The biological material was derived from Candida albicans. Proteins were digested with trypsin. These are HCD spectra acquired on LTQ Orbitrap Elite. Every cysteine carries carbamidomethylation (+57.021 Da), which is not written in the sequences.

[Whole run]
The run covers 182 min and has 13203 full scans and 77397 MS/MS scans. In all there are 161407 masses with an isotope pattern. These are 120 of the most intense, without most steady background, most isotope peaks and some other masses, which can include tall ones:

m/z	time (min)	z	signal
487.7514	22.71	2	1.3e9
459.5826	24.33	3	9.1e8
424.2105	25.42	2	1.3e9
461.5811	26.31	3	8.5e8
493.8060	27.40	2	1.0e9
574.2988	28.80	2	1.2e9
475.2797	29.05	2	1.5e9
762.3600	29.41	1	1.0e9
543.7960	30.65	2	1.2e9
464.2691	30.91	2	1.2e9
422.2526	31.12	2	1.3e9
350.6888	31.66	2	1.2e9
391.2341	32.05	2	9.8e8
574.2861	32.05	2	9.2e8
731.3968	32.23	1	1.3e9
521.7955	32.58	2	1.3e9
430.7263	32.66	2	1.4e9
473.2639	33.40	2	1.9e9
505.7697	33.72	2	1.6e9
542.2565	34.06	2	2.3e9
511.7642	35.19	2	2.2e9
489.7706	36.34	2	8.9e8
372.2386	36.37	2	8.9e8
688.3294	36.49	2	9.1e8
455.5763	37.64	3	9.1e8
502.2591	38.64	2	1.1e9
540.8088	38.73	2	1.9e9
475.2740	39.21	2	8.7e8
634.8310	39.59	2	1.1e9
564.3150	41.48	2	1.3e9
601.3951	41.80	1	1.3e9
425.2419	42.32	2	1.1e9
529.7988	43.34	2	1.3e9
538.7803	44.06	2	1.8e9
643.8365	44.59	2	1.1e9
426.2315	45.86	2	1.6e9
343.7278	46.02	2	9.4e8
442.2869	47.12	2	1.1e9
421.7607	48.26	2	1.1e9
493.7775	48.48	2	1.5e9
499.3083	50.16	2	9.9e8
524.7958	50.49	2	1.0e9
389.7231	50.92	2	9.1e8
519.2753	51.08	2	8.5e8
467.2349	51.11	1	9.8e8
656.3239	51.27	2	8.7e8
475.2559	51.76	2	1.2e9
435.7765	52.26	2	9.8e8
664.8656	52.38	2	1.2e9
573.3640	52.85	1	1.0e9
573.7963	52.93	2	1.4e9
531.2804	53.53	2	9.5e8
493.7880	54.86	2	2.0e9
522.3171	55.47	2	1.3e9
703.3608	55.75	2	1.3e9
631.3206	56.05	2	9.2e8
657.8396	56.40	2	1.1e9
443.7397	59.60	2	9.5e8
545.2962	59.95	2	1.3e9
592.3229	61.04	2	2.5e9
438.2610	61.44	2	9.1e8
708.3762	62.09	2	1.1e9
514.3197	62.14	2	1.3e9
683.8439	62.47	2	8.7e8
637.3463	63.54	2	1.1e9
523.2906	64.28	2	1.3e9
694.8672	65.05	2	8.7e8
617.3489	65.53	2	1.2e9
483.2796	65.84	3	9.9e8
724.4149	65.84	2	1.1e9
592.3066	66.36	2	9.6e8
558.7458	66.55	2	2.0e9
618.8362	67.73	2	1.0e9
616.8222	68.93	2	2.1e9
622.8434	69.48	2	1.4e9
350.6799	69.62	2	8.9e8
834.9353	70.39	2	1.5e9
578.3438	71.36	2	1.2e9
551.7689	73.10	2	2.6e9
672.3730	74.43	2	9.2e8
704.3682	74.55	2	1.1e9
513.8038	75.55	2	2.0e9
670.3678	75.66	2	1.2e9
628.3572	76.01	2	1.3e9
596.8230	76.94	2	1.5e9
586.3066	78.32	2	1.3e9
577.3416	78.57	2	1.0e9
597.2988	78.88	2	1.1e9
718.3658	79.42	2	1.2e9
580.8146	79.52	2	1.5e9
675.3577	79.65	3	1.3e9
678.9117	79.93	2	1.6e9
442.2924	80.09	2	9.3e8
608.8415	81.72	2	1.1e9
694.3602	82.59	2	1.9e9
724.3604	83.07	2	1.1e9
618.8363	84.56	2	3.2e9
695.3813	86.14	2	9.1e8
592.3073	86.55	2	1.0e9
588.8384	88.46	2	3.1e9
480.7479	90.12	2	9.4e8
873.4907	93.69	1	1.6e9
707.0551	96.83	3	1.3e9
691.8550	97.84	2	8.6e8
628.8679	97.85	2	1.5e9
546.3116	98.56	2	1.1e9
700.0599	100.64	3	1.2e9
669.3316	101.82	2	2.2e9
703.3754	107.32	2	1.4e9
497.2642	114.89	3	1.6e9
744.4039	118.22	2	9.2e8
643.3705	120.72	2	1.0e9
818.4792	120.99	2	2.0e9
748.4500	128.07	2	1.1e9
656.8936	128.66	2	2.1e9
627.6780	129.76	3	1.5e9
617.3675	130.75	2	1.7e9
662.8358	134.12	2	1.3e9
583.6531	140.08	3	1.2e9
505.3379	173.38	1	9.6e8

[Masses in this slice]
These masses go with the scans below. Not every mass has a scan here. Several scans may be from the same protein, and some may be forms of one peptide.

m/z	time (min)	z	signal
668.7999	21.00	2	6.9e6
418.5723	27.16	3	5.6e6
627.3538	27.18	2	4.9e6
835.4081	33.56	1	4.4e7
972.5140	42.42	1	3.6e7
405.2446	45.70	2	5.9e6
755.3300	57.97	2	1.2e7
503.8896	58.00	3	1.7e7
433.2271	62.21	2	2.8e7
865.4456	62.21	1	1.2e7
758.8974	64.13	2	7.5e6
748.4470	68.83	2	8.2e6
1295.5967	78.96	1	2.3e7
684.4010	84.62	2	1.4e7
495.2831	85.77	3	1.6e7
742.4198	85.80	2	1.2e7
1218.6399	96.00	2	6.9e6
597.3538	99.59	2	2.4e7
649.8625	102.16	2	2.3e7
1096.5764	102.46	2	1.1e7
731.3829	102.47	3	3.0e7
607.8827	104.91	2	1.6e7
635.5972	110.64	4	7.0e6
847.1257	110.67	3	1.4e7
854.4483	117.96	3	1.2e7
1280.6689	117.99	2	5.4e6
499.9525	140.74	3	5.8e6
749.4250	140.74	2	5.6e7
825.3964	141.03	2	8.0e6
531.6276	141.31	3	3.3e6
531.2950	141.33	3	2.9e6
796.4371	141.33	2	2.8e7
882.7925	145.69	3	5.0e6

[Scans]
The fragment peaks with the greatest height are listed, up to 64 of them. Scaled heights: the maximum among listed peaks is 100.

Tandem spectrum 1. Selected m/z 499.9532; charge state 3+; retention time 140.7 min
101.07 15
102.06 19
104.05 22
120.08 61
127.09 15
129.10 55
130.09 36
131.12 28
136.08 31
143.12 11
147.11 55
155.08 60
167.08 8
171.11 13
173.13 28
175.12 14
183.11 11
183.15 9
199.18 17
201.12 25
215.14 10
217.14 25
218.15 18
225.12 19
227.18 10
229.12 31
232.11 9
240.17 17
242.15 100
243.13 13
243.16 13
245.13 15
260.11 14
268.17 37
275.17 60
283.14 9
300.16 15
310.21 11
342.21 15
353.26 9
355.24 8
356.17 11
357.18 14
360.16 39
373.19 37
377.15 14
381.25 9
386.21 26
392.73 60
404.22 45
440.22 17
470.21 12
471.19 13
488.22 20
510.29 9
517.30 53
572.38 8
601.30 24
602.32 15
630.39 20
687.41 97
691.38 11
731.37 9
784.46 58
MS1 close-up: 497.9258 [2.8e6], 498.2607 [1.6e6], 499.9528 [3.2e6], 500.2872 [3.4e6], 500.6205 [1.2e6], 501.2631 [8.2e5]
Fragment ions:
- Q immonium, 101.07
- E immonium, 102.06
- M immonium, 104.05
- int PG-28, 127.09
- y1-18, 129.10
- y1-17, 130.09
- int GI-28, 143.12
- y1, 147.11
- int PG, 155.08
- int GI, 171.11
- int II-28, 199.18
- y2-17, 201.12
- int ML-28, 217.14
- y2, 218.15
- b2-17, 225.12
- int II, 227.18
- int LD, 229.12
- int QM-28, 232.11
- b2, 242.15
- int ML, 245.13
- int QM, 260.11
- int LPG, 268.17
- y3, 275.17
- int IEG, 300.16
- int LDL, 342.21
- b3-17, 356.17
- int MLD, 360.16
- b3, 373.19
- int LPGI, 381.25
- y4-18, 386.21
- y8^2+, 392.73
- y4, 404.22
- int QMLD, 488.22
- int PGIIE, 510.29
- y5, 517.30
- b5, 601.30
- y6, 630.39
- y7, 687.41
- y8, 784.46
Plausible peptides: {"IQMLDLPGIIEGAK": 0.99}

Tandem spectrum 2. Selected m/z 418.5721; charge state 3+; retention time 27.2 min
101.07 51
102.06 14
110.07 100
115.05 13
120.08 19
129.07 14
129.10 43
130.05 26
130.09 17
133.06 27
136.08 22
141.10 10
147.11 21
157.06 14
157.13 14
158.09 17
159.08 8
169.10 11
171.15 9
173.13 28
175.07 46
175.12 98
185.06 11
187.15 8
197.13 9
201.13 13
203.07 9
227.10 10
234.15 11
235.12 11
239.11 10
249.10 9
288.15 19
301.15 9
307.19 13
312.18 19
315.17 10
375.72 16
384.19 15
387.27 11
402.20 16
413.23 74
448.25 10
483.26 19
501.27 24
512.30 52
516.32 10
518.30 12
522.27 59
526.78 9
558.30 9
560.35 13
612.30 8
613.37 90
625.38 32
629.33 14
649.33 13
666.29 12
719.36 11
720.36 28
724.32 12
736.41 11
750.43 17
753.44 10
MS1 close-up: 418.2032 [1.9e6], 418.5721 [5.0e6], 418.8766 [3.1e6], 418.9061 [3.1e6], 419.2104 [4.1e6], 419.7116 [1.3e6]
Fragment ions:
- Q immonium, 101.07
- H immonium, 110.07
- y1-17, 158.09
- b2-17, 169.10
- y1, 175.12
- b3, 301.15
- y2, 312.18
- b6^2+, 315.17
- b4-18, 384.19
- b4, 402.20
- y3, 413.23
- b5-18, 483.26
- b5, 501.27
- y4, 512.30
- b6-17, 612.30
- y5, 625.38
- b6, 629.33
- y6-17, 736.41
- y6, 753.44
Plausible peptides: {"KGDTVQLVTHR": 0.99}

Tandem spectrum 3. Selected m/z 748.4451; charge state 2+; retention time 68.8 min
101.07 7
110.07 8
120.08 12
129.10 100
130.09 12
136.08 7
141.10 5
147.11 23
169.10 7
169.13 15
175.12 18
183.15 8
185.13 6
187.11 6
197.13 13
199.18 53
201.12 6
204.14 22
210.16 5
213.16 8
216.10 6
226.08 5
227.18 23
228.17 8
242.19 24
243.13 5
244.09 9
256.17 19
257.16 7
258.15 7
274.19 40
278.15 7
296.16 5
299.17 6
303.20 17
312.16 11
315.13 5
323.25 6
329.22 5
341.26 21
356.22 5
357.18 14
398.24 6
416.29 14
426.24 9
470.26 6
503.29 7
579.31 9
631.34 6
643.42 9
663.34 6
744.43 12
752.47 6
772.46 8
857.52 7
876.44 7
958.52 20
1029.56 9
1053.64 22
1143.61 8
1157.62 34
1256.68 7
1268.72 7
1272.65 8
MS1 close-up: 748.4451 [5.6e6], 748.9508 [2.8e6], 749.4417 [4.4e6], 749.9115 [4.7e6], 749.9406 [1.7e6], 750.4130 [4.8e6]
Fragment ions:
- Q immonium, 101.07
- y1-18, 129.10
- y1-17, 130.09
- y1, 147.11
- b2-18, 210.16
- b2, 228.17
- y2-18, 257.16
- y2-17, 258.15
- b3, 329.22
- b4-17, 426.24
- y4, 503.29
- y5, 631.34
- y6, 744.43
- b7, 752.47
- y7, 857.52
- y9, 1053.64
- y11, 1268.72
Plausible peptides: {"KVTNPVILQDLQK": 0.90}

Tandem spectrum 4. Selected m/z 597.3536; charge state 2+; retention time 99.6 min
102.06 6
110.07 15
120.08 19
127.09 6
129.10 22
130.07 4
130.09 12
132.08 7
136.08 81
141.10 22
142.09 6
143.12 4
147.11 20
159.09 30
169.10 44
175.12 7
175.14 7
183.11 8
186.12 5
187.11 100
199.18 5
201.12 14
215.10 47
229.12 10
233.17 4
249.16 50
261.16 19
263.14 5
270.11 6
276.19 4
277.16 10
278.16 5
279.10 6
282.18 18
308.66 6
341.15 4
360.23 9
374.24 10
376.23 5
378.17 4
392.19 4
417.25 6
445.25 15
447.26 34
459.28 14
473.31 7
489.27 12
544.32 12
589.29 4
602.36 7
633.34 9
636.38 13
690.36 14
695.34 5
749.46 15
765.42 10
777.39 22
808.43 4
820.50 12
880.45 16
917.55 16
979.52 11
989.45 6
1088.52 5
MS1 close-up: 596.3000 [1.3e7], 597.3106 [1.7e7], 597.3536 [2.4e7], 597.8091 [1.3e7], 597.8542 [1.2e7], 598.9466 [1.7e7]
Fragment ions:
- y1-18, 129.10
- y1-17, 130.09
- Y immonium, 136.08
- y1, 147.11
- a2, 249.16
- y2, 261.16
- b2, 277.16
- int IPA, 282.18
- y3, 374.24
- int IYV, 376.23
- a4, 417.25
- b4, 445.25
- y8^2+, 459.28
- y4, 473.31
- int PAIYV, 544.32
- y5, 636.38
- y6, 749.46
- y7, 820.50
- y8, 917.55
Plausible peptides: {"YIPAIYVLNK": 0.99}
Looks chimeric with: DVVDYIENVK (2+), giving b2 215.10, y3 360.23, y4 489.27, y5 602.36, y6 765.42, y7 880.45, y8 979.52

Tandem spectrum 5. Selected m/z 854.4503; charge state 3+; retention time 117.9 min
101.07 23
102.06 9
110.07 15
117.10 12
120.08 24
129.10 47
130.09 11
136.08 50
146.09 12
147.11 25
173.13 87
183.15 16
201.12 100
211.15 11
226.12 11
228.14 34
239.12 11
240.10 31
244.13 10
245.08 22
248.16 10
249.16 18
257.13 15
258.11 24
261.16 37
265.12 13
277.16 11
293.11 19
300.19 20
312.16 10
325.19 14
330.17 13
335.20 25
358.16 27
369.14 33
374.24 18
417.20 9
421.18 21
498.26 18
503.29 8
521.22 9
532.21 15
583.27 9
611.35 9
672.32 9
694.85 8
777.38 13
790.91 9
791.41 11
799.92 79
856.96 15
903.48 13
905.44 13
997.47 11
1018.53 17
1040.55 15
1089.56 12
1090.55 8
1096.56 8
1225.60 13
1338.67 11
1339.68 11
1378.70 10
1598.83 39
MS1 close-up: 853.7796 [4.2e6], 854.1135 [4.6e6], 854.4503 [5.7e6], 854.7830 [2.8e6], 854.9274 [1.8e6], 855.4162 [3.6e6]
Fragment ions:
- Q immonium, 101.07
- E immonium, 102.06
- H immonium, 110.07
- F immonium, 120.08
- y1-18, 129.10
- y1-17, 130.09
- Y immonium, 136.08
- y1, 147.11
- a2, 173.13
- int IP-28, 183.15
- b2, 201.12
- int IP, 211.15
- int VQ, 228.14
- int HT, 239.12
- int QE-18, 240.10
- y2-17, 244.13
- int YI-28, 249.16
- int QQ, 257.13
- int QE, 258.11
- y2, 261.16
- int EY-28, 265.12
- int YI, 277.16
- int EY, 293.11
- b3, 300.19
- int PLN, 325.19
- int EVE, 358.16
- y3, 374.24
- int QEY, 421.18
- y4, 503.29
- y12^2+, 694.85
- y14-18^2+, 790.91
- y14-17^2+, 791.41
- y14^2+, 799.92
- y8, 903.48
- y9, 1040.55
- y14, 1598.83
Plausible peptides: {"SLVQQEYIPLNSFHTAEVELNK at M+2": 0.90}

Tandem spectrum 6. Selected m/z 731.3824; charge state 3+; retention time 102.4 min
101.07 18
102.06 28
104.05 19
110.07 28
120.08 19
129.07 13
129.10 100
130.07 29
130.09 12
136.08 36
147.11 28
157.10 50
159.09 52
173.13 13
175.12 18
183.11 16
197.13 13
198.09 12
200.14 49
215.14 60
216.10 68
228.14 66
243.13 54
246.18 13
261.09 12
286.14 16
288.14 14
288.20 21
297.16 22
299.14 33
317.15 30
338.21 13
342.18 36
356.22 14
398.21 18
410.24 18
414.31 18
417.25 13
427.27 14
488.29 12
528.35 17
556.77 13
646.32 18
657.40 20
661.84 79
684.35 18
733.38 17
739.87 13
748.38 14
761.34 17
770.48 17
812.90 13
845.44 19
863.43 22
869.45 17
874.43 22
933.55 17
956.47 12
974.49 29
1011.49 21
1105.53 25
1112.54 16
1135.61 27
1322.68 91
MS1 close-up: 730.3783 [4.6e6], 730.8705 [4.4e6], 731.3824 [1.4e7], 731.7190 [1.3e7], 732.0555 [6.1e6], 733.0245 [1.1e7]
Fragment ions:
- E immonium, 102.06
- H immonium, 110.07
- y1, 175.12
- a3, 200.14
- b3, 228.14
- y2, 288.20
- int TNT-18, 299.14
- int TNT, 317.15
- b4, 342.18
- y3, 417.25
- y9^2+, 556.77
- y5, 646.32
- y11^2+, 661.84
- y6, 761.34
- y15^2+, 869.45
- y7, 874.43
- y8, 1011.49
- y9, 1112.54
- y11, 1322.68
Plausible peptides: {"GGINITNTVPLTHLDNDEIR": 0.99}

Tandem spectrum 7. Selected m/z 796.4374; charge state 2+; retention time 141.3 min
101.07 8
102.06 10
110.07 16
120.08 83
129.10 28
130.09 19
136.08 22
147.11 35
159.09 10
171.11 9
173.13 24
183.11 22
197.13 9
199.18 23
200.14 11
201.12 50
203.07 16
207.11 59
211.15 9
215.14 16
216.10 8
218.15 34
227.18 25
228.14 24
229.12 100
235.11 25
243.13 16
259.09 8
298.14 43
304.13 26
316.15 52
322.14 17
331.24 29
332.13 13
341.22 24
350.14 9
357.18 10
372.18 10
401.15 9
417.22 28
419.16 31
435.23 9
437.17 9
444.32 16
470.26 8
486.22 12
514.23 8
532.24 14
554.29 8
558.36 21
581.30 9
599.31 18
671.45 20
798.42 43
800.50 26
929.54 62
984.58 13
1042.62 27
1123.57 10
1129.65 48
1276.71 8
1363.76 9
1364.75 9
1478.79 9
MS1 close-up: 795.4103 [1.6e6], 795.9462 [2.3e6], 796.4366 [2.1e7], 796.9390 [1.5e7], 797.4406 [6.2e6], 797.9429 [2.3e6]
Fragment ions:
- E immonium, 102.06
- F immonium, 120.08
- y1-18, 129.10
- y1-17, 130.09
- y1, 147.11
- int LL-28, 199.18
- y2-18, 200.14
- a2, 201.12
- int DS, 203.07
- int SF-28, 207.11
- int IE-28, 215.14
- y2, 218.15
- int LL, 227.18
- int LN, 228.14
- b2, 229.12
- int SF, 235.11
- int IE, 243.13
- int EE, 259.09
- b3-18, 298.14
- int SFS-18, 304.13
- b3, 316.15
- int SFS, 322.14
- y3, 331.24
- int DSF-18, 332.13
- int LNL, 341.22
- int DSF, 350.14
- int ELN, 357.18
- int IEE, 372.18
- int SFSI, 435.23
- int DSFS, 437.17
- y4, 444.32
- int ELNL, 470.26
- int EELN, 486.22
- b5-18, 532.24
- y5, 558.36
- y6, 671.45
- y7, 800.50
- y8, 929.54
- y9, 1042.62
- y10, 1129.65
- y11, 1276.71
- y12, 1363.76
- y13, 1478.79
Plausible peptides: {"IDSFSIEELNLLAK": 0.99}

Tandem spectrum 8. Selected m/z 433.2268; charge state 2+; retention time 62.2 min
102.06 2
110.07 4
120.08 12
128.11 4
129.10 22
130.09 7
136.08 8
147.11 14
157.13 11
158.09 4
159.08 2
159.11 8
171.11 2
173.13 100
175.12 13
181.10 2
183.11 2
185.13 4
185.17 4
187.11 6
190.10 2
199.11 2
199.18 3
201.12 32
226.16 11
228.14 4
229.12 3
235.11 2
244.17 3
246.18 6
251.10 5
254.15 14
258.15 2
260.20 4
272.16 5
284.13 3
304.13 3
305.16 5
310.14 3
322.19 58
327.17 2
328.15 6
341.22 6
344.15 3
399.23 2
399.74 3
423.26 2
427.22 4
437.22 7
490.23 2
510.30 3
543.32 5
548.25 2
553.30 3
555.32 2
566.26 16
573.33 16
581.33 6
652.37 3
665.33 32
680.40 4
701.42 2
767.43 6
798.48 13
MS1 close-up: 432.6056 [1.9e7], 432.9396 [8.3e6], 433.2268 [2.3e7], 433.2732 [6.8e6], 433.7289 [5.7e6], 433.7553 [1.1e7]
Fragment ions:
- E immonium, 102.06
- F immonium, 120.08
- y1-17, 158.09
- a2, 173.13
- y1, 175.12
- b2-18, 183.11
- b2, 201.12
- int VE, 229.12
- y2-17, 305.16
- y2, 322.19
- int VED, 344.15
- y3, 437.22
- y4-18, 548.25
- y4, 566.26
- y5, 665.33
Plausible peptides: {"SLVEDFR": 0.99}
Looks chimeric with: LASLLPKPTEVK (3+), giving y1 147.11, b2 185.13, y2 246.18, b3 272.16, y5 573.33, y6 701.42, y7 798.48

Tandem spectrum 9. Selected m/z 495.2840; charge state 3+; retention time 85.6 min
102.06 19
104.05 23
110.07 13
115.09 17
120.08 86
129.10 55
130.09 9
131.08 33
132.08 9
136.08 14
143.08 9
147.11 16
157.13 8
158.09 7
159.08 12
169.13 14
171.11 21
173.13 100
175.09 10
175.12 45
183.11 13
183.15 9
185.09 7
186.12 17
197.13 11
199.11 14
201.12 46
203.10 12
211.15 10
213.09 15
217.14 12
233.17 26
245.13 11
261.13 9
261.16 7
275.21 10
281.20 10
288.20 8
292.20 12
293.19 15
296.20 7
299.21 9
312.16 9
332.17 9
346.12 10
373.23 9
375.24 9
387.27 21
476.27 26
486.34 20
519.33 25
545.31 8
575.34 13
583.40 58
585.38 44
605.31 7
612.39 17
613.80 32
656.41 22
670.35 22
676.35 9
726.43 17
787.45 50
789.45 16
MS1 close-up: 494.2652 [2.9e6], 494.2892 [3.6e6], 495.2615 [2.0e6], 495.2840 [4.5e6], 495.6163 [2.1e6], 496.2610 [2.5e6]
Fragment ions:
- E immonium, 102.06
- F immonium, 120.08
- y1-17, 158.09
- y1, 175.12
- b2, 186.12
- b3-18, 281.20
- y2, 288.20
- y5^2+, 292.20
- int PVV, 296.20
- b3, 299.21
- y3, 387.27
- y4, 486.34
- y5, 583.40
Plausible peptides: {"GKLPDFNEPVVLR": 0.99}

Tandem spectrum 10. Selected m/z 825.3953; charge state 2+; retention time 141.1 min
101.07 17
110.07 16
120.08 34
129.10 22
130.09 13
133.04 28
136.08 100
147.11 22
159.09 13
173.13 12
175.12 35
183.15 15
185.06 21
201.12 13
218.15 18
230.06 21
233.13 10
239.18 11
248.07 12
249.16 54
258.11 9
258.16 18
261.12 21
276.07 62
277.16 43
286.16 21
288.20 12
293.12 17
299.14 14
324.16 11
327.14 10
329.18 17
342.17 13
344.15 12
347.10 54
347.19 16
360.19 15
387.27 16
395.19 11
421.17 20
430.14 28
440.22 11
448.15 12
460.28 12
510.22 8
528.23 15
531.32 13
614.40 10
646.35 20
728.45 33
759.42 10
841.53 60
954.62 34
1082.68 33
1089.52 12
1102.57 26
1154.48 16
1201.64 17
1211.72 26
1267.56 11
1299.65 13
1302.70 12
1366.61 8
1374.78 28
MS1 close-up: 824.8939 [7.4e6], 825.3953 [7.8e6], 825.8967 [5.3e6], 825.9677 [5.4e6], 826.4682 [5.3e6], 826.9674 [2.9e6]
Fragment ions:
- y1-18, 129.10
- y1-17, 130.09
- a1, 133.04
- y1, 147.11
- y2-17, 201.12
- y2, 218.15
- a2, 248.07
- b2, 276.07
- y3-18, 329.18
- int DDL, 344.15
- b3, 347.10
- y3, 347.19
- b4-18, 430.14
- b4, 448.15
- y4, 460.28
- y5, 531.32
- y6, 646.35
- y7, 759.42
- y10, 1102.57
- y11, 1201.64
- y12, 1302.70
Plausible peptides: {"CDATVDDLIDAIEAK at M+1": 0.99}

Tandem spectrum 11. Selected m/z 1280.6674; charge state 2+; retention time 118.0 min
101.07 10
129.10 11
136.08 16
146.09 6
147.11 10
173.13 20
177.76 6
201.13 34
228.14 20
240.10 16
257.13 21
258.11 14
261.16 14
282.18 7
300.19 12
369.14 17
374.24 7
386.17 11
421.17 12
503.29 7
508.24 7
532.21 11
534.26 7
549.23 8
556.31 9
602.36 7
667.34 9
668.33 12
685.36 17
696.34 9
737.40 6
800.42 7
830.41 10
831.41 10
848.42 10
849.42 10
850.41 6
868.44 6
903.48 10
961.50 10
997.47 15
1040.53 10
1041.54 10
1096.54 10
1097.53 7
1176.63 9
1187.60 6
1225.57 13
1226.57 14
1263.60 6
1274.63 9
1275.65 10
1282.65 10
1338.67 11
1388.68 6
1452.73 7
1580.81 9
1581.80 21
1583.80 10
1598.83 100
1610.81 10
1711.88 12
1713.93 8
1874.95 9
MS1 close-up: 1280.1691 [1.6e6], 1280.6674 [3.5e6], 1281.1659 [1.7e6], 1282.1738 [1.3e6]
Fragment ions:
- Q immonium, 101.07
- y1-18, 129.10
- Y immonium, 136.08
- y1, 147.11
- a2, 173.13
- b2, 201.13
- int VQ, 228.14
- int QE-18, 240.10
- int QQ, 257.13
- int QE, 258.11
- y2, 261.16
- b3-18, 282.18
- b3, 300.19
- y3, 374.24
- int QQE, 386.17
- int QEY, 421.17
- y4, 503.29
- int QEYI, 534.26
- int QQEY, 549.23
- b5, 556.31
- y5, 602.36
- b6-18, 667.34
- b6-17, 668.33
- b6, 685.36
- b7-18, 830.41
- b7-17, 831.41
- b7, 848.42
- b7 isotope, 849.42
- y8, 903.48
- b8, 961.50
- y9, 1040.53
- b9-17, 1041.54
- y10, 1187.60
- y11, 1274.63
- y12, 1388.68
- y14-18, 1580.81
- y14-17, 1581.80
- y14, 1598.83
- y15, 1711.88
- y16, 1874.95
Plausible peptides: {"SLVQQEYIPLNSFHTAEVELNK at M+1": 0.99}

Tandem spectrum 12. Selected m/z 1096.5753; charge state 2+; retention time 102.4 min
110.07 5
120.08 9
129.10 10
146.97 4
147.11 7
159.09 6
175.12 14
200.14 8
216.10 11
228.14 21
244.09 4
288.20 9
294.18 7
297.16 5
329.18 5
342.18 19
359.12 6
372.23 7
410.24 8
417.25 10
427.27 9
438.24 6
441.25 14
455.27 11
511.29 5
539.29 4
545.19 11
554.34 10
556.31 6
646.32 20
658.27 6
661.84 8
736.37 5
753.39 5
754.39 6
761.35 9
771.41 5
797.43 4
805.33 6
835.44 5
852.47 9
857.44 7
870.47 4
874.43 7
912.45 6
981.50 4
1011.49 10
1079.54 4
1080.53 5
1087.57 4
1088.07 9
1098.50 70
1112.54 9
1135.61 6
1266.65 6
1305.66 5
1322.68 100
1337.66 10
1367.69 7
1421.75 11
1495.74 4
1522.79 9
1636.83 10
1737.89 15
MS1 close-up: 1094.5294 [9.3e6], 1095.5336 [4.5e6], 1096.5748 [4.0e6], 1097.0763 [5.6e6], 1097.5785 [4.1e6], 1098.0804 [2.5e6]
The same neutral mass as scan 6, at another charge and at about the same time. Shared peaks include that scan's y3, y5, y6, y7, y8, y9, y11 and y11^2+.
Fragment ions:
- H immonium, 110.07
- y1, 175.12
- a3, 200.14
- int TN, 216.10
- b3, 228.14
- y2, 288.20
- int NIT, 329.18
- b4, 342.18
- int NDE, 359.12
- y3, 417.25
- a5, 427.27
- b5-17, 438.24
- b5, 455.27
- b6-17, 539.29
- b6, 556.31
- y5, 646.32
- y11^2+, 661.84
- b8-18, 753.39
- b8-17, 754.39
- y6, 761.35
- b8, 771.41
- b9-18, 852.47
- b9, 870.47
- y7, 874.43
- y8, 1011.49
- parent-18^2+, 1087.57
- parent-17^2+, 1088.07
- y9, 1112.54
- y11-17, 1305.66
- y11, 1322.68
- y12, 1421.75
- y13, 1522.79
- y14, 1636.83
- y15, 1737.89
Plausible peptides: {"GGINITNTVPLTHLDNDEIR": 0.99}

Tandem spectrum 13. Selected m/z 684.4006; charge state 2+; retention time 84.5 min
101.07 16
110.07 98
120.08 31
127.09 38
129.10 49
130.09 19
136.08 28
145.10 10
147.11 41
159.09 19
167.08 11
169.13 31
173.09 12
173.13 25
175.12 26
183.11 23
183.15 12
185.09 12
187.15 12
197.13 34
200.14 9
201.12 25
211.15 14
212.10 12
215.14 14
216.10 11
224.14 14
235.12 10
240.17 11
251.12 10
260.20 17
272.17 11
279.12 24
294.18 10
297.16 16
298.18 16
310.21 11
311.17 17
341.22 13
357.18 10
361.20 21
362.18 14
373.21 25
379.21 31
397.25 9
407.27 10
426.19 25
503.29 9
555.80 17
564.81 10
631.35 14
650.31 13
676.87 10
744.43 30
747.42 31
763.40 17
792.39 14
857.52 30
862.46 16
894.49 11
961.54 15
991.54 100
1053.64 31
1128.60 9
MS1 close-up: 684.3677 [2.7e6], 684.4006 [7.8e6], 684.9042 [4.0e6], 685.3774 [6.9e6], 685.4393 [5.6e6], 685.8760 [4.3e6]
Relative to scan 3, the neutral mass is about 128.09 Da lighter. Shared peaks include scan 3's y1, y4, y5, y6, y7 and y9.
Fragment ions:
- Q immonium, 101.07
- y1-18, 129.10
- y1-17, 130.09
- y1, 147.11
- a2, 173.13
- b2-18, 183.11
- b2, 201.12
- b3-18, 297.16
- y4, 503.29
- y5, 631.35
- y6, 744.43
- y7, 857.52
- y9, 1053.64
Plausible peptides: {"VTNPVILQDLQK": 0.98}

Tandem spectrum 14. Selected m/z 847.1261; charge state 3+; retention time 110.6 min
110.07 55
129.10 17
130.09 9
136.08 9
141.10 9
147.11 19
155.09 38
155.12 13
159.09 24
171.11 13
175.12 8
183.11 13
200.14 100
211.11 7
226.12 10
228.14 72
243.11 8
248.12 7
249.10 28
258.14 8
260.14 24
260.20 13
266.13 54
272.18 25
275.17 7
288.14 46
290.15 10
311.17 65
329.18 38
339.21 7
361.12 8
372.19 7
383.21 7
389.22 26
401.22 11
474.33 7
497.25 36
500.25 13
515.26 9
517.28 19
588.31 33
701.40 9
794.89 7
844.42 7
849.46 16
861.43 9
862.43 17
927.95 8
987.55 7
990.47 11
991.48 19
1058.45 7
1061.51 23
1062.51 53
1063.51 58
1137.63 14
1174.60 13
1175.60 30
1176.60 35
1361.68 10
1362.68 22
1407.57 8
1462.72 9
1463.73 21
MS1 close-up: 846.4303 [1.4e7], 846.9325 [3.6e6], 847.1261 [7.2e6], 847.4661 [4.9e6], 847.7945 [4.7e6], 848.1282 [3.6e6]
Fragment ions:
- H immonium, 110.07
- y1-18, 129.10
- y1-17, 130.09
- y1, 147.11
- b2-18, 248.12
- b2-17, 249.10
- y2, 260.20
- b2, 266.13
- y4, 474.33
- b15-17^2+, 861.43
- b9, 987.55
- y20^2+, 1137.63
Plausible peptides: {"HQPQIVGLNHQLEDEDVITILK": 0.90}

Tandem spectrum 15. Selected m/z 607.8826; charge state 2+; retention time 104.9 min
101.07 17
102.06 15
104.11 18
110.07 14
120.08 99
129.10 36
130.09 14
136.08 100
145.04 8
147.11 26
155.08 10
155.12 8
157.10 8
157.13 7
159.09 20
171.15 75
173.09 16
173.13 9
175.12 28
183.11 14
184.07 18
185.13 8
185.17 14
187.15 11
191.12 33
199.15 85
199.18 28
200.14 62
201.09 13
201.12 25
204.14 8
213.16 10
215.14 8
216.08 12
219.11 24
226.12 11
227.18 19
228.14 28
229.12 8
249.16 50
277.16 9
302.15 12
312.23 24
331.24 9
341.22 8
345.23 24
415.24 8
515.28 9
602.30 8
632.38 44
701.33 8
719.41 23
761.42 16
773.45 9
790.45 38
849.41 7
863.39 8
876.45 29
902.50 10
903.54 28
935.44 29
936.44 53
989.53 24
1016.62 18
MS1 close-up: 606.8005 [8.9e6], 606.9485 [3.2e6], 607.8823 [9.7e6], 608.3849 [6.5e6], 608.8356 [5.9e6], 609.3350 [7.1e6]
Fragment ions:
- F immonium, 120.08
- y1-18, 129.10
- y1-17, 130.09
- y1, 147.11
- a2, 171.15
- b2, 199.15
- y2-18, 200.14
- y2-17, 201.12
- int PGF, 302.15
- b3, 312.23
- y3, 331.24
- int PGFL, 415.24
- y6, 632.38
- y7, 719.41
- y8, 790.45
- y9, 903.54
- y10, 1016.62
Plausible peptides: {"VVILASPGFLAK": 0.99}

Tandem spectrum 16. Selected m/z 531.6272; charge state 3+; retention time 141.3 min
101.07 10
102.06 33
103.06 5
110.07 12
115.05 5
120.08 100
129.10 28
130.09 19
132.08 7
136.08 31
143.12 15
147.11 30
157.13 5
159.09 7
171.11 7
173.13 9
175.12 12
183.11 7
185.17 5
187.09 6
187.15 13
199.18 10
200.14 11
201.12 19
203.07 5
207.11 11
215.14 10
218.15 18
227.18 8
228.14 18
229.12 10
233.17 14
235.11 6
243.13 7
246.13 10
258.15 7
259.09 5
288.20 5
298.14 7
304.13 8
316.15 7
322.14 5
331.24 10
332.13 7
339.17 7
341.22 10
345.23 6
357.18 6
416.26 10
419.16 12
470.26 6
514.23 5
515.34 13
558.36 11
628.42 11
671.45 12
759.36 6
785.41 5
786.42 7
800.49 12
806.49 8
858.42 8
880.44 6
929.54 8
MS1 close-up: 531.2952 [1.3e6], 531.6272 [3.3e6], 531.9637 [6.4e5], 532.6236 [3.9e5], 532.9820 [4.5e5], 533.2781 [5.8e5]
Fragment ions:
- E immonium, 102.06
- F immonium, 120.08
- y1-18, 129.10
- y1-17, 130.09
- y1, 147.11
- y2-18, 200.14
- a2, 201.12
- y2, 218.15
- b2, 229.12
- b3-18, 298.14
- int SFS-18, 304.13
- b3, 316.15
- int SFS, 322.14
- y3, 331.24
- int ELN-18, 339.17
- int LNL, 341.22
- int ELN, 357.18
- int ELNL, 470.26
- y5, 558.36
- y6, 671.45
- y7, 800.49
- y8, 929.54
Plausible peptides: {"IDSFSIEELNLLAK at M+1": 0.99}

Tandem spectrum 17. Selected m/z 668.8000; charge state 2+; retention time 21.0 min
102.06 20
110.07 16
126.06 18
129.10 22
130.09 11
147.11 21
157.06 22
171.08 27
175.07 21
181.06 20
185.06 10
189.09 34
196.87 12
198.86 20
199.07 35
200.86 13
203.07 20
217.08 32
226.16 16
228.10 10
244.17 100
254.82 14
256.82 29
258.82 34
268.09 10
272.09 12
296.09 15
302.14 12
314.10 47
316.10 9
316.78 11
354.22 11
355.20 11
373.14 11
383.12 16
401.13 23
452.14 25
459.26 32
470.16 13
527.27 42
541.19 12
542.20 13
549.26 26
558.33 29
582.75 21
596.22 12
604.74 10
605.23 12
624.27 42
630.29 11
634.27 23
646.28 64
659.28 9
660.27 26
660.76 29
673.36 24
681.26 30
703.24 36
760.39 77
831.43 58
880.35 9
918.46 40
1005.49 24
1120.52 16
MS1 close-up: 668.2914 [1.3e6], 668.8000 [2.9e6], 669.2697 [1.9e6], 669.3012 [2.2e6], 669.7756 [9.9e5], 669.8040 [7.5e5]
Fragment ions:
- a1, 102.06
- y1-18, 129.10
- y1-17, 130.09
- y1, 147.11
- int SS-18, 157.06
- int SS, 175.07
- int SD-18, 185.06
- a2, 189.09
- b2-18, 199.07
- int SD, 203.07
- b2, 217.08
- y2-18, 226.16
- y2, 244.17
- int SDV, 302.14
- b3-18, 314.10
- y3-18, 354.22
- y3-17, 355.20
- b4-18, 401.13
- y4, 459.26
- y5, 558.33
- y6, 673.36
- y7, 760.39
- y8, 831.43
- y9, 918.46
- y10, 1005.49
- y11, 1120.52
Plausible peptides: {"ESDSSASDVSQPK": 0.99}

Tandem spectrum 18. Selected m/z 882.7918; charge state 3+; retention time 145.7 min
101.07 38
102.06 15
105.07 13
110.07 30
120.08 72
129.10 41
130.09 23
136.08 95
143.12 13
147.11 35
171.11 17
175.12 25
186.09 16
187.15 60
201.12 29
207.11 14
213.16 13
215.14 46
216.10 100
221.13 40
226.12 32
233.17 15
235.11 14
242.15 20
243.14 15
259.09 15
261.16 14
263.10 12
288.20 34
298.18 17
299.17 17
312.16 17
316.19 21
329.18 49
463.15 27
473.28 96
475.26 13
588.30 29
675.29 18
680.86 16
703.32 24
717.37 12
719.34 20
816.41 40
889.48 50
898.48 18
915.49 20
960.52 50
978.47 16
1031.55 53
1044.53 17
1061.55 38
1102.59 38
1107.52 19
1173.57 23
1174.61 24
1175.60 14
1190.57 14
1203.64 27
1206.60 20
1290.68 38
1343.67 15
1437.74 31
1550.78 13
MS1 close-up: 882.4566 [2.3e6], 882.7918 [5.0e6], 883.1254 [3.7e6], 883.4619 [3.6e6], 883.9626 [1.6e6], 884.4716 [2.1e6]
Fragment ions:
- Q immonium, 101.07
- E immonium, 102.06
- H immonium, 110.07
- F immonium, 120.08
- y1-18, 129.10
- y1-17, 130.09
- Y immonium, 136.08
- y1, 147.11
- a2, 233.17
- b2, 261.16
- int LQG, 299.17
- y4, 473.28
- y5, 588.30
- y6, 703.32
- y7, 816.41
- b9, 898.48
- y8, 915.49
- y9, 1044.53
- b10, 1061.55
- y10, 1173.57
- y12, 1343.67
Plausible peptides: {"FLIAHASTGYLQGLEEVLDDPQTK at M+1": 0.98}

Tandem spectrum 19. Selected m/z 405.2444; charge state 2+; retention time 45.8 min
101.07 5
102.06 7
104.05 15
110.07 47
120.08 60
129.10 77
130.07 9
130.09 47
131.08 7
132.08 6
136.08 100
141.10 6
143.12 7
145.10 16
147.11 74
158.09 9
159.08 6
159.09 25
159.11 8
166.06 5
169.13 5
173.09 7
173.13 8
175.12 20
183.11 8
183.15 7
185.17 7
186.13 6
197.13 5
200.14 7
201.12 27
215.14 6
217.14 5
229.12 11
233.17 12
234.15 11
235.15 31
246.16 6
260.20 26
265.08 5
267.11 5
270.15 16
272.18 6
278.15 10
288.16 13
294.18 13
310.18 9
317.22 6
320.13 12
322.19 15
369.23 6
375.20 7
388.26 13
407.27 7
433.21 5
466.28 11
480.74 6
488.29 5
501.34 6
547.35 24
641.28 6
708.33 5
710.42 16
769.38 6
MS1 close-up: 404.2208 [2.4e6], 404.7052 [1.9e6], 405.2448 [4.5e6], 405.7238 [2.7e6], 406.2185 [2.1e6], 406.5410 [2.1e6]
Fragment ions:
- y1-18, 129.10
- y1-17, 130.09
- Y immonium, 136.08
- y1, 147.11
- a2, 235.15
- y2, 260.20
- y5, 547.35
- y6, 710.42
Plausible peptides: {"VYSSILK": 0.90}

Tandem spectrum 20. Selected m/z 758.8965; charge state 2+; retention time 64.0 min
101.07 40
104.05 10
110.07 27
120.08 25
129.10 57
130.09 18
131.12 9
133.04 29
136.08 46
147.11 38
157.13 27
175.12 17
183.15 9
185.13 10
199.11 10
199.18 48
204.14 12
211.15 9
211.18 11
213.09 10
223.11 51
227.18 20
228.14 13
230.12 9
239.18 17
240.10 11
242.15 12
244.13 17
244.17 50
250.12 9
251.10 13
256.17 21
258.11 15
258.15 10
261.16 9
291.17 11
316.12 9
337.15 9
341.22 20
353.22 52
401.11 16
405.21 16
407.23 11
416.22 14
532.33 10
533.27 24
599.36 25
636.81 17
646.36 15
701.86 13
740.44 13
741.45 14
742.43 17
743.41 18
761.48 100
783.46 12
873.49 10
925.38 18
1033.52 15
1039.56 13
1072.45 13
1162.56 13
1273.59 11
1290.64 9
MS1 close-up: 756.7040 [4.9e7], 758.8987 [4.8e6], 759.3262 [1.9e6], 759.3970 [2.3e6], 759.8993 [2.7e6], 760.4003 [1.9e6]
Fragment ions:
- Q immonium, 101.07
- y1-18, 129.10
- y1-17, 130.09
- C(cam) immonium, 133.04
- y1, 147.11
- a2, 199.18
- y2, 204.14
- b2, 227.18
- y3, 291.17
- int LNL, 341.22
- y4, 405.21
- y5, 533.27
- y11-18^2+, 636.81
- y6, 646.36
- y8, 873.49
- y9, 1033.52
- y10, 1162.56
- y11-17, 1273.59
- y11, 1290.64
Plausible peptides: {"LIQECLNLQNSGK": 0.99}

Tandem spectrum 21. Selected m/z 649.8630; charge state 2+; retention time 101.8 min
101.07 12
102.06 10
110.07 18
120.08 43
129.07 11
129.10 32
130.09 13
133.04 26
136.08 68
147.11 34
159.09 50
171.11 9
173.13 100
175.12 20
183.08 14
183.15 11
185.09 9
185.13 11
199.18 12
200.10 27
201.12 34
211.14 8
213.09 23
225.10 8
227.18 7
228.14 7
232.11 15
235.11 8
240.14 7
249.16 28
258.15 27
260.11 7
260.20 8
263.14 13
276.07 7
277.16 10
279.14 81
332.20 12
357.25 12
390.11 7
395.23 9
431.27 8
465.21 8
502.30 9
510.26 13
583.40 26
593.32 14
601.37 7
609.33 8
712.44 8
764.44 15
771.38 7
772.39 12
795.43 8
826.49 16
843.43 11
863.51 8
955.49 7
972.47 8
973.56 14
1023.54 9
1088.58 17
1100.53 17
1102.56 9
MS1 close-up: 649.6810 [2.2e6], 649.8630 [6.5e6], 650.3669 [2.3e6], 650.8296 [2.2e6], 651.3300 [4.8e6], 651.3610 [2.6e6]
Fragment ions:
- E immonium, 102.06
- F immonium, 120.08
- y1, 175.12
- a2, 183.15
- b2, 211.14
- y5, 583.40
- y10^2+, 593.32
- y6, 712.44
- y7, 826.49
- y8, 973.56
- y9, 1088.58
Plausible peptides: {"LPDFNEPVVLR": 0.99}
Looks chimeric with: SLGAEAYVDFTK (2+), giving y1 147.11, b2 201.12, b3 258.15, y3 395.23, y4 510.26, y5 609.33, y6 772.39, y7 843.43, y8 972.47, y10 1100.53

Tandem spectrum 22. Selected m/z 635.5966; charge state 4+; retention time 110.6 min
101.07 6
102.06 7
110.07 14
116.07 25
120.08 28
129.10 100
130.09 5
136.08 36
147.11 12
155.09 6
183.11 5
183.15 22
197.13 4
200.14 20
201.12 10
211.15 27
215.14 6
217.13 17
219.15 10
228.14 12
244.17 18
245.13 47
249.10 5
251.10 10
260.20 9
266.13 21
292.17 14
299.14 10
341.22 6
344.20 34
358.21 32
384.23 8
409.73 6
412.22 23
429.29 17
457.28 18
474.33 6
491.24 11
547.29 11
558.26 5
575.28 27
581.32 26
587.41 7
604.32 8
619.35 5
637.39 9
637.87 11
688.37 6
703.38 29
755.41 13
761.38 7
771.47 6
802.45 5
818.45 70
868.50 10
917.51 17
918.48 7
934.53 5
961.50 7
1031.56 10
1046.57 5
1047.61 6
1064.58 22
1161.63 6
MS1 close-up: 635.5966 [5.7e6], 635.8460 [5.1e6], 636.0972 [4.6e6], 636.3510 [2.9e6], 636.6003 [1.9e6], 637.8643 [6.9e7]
The same neutral mass as scan 14, at another charge and at about the same time. Shared peaks include scan 14's b2, y1, y2 and y4.
Fragment ions:
- Q immonium, 101.07
- E immonium, 102.06
- H immonium, 110.07
- y1-18, 129.10
- y1-17, 130.09
- y1, 147.11
- b2-17, 249.10
- y2, 260.20
- b2, 266.13
- y4, 474.33
- b4, 491.24
- y5, 587.41
- b5, 604.32
Plausible peptides: {"HQPQIVGLNHQLEDEDVITILK": 0.90}

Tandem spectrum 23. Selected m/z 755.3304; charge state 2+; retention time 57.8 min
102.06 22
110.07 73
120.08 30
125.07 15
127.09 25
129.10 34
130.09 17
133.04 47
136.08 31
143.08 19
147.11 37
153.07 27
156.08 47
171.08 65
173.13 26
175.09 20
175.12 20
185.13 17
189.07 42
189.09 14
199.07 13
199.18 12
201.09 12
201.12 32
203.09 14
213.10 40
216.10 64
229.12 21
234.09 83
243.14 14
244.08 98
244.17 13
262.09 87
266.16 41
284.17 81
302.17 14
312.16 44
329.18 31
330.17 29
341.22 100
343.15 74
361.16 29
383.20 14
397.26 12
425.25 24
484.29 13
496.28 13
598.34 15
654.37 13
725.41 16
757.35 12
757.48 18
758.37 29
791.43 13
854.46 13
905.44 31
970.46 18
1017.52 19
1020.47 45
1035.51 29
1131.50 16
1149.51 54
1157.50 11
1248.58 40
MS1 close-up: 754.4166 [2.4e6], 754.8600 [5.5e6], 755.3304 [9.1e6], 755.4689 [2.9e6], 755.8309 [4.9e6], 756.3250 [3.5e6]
Fragment ions:
- E immonium, 102.06
- H immonium, 110.07
- F immonium, 120.08
- y1-18, 129.10
- y1-17, 130.09
- a1, 133.04
- y1, 147.11
- int TV-28, 173.13
- int TV, 201.12
- int VE, 229.12
- a2, 234.09
- b2-18, 244.08
- b2, 262.09
- y2-18, 266.16
- y2, 284.17
- int TVE, 330.17
- b3-18, 343.15
- b3, 361.16
- y3, 397.26
- y4, 484.29
- y5, 598.34
- y6, 758.37
- y7, 905.44
- y8, 1020.47
- y9-18, 1131.50
- y9, 1149.51
- y10, 1248.58
Plausible peptides: {"CTVEDFCNSIHK": 0.99}

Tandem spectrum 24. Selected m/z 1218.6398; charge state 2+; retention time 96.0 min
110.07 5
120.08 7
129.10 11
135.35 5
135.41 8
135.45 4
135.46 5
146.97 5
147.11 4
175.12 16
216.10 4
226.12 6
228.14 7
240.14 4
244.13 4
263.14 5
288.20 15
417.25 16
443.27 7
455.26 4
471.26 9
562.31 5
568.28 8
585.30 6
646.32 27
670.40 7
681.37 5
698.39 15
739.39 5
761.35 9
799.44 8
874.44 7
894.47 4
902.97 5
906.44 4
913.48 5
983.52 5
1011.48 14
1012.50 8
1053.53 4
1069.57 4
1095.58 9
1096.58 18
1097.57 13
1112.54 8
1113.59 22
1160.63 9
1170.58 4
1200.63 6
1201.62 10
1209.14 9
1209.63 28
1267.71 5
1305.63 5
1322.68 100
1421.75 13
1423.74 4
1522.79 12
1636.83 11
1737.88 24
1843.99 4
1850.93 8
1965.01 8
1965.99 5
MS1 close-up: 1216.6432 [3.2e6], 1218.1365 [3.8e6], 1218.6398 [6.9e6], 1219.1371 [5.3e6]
Fragment ions:
- H immonium, 110.07
- y1, 175.12
- int TN, 216.10
- b2-18, 226.12
- int IN, 228.14
- b2, 244.13
- y2, 288.20
- y3, 417.25
- a5, 443.27
- b5, 471.26
- b6-17, 568.28
- b6, 585.30
- y5, 646.32
- b7-17, 681.37
- b7, 698.39
- y6, 761.35
- b8, 799.44
- y7, 874.44
- b9, 913.48
- y8, 1011.48
- b11-18, 1095.58
- y20^2+, 1096.58
- y9, 1112.54
- b11, 1113.59
- y21^2+, 1160.63
- parent-18^2+, 1209.14
- parent-17^2+, 1209.63
- y11, 1322.68
- y12, 1421.75
- y13, 1522.79
- y14, 1636.83
- y15, 1737.88
- y17, 1965.01
Plausible peptides: {"DKGGINITNTVPLTHLDNDEIR at M+1": 0.99}

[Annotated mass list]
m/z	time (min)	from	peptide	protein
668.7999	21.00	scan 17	ESDSSASDVSQPK	Basic amino acid transporter (A0A1D8PEJ7)
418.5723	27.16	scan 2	KGDTVQLVTHR	DOM34
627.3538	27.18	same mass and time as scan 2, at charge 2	KGDTVQLVTHR	DOM34
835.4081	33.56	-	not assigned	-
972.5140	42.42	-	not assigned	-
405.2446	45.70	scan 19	VYSSILK	DOM34
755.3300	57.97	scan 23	CTVEDFCNSIHK	DRG1
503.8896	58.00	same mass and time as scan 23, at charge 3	CTVEDFCNSIHK	DRG1
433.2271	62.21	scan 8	SLVEDFR	DRG1
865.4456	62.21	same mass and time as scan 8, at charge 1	SLVEDFR	DRG1
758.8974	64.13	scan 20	LIQECLNLQNSGK	DOM34
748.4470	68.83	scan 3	KVTNPVILQDLQK	Basic amino acid transporter (A0A1D8PEJ7)
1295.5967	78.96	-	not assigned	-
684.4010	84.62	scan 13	VTNPVILQDLQK	Basic amino acid transporter (A0A1D8PEJ7)
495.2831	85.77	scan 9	GKLPDFNEPVVLR	DRG1
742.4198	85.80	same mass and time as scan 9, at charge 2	GKLPDFNEPVVLR	DRG1
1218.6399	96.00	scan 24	DKGGINITNTVPLTHLDNDEIR at M+1	DRG1
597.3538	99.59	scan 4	YIPAIYVLNK	DRG1
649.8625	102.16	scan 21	LPDFNEPVVLR	DRG1
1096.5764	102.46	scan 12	GGINITNTVPLTHLDNDEIR	DRG1
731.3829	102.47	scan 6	GGINITNTVPLTHLDNDEIR	DRG1
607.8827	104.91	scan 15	VVILASPGFLAK	DOM34
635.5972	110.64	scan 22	HQPQIVGLNHQLEDEDVITILK	DRG1
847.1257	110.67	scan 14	HQPQIVGLNHQLEDEDVITILK	DRG1
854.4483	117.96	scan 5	SLVQQEYIPLNSFHTAEVELNK at M+2	DOM34
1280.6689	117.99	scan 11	SLVQQEYIPLNSFHTAEVELNK at M+1	DOM34
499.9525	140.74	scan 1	IQMLDLPGIIEGAK	DRG1
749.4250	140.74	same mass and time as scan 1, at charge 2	IQMLDLPGIIEGAK	DRG1
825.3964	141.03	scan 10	CDATVDDLIDAIEAK at M+1	DRG1
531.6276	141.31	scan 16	IDSFSIEELNLLAK at M+1	DRG1
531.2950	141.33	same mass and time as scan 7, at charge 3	IDSFSIEELNLLAK	DRG1
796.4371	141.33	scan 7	IDSFSIEELNLLAK	DRG1
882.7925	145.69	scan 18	FLIAHASTGYLQGLEEVLDDPQTK at M+1	DOM34

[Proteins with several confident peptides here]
- Scans 1, 4, 6, 7, 8, 9, 10, 12, 14, 16, 21, 22, 23 and 24: 11 peptides of GTP-binding protein (DRG1, Q5A779). These scans cover residues 113-126, 185-206, 223-237, 241-264, 301-313, 317-335 and 346-367 of its 368 residues.
- Scans 2, 5, 11, 15, 18, 19 and 20: 6 peptides of Protein DOM34 homolog (DOM34, A0A1D8PSD0). These scans cover residues 35-45, 91-112, 209-220, 226-238, 242-248 and 253-276 of its 393 residues.
- Scans 3, 13 and 17: 3 peptides of Basic amino acid transporter (CAALFM_C109210CA, A0A1D8PEJ7). These scans cover residues 505-517 and 593-605 of its 620 residues.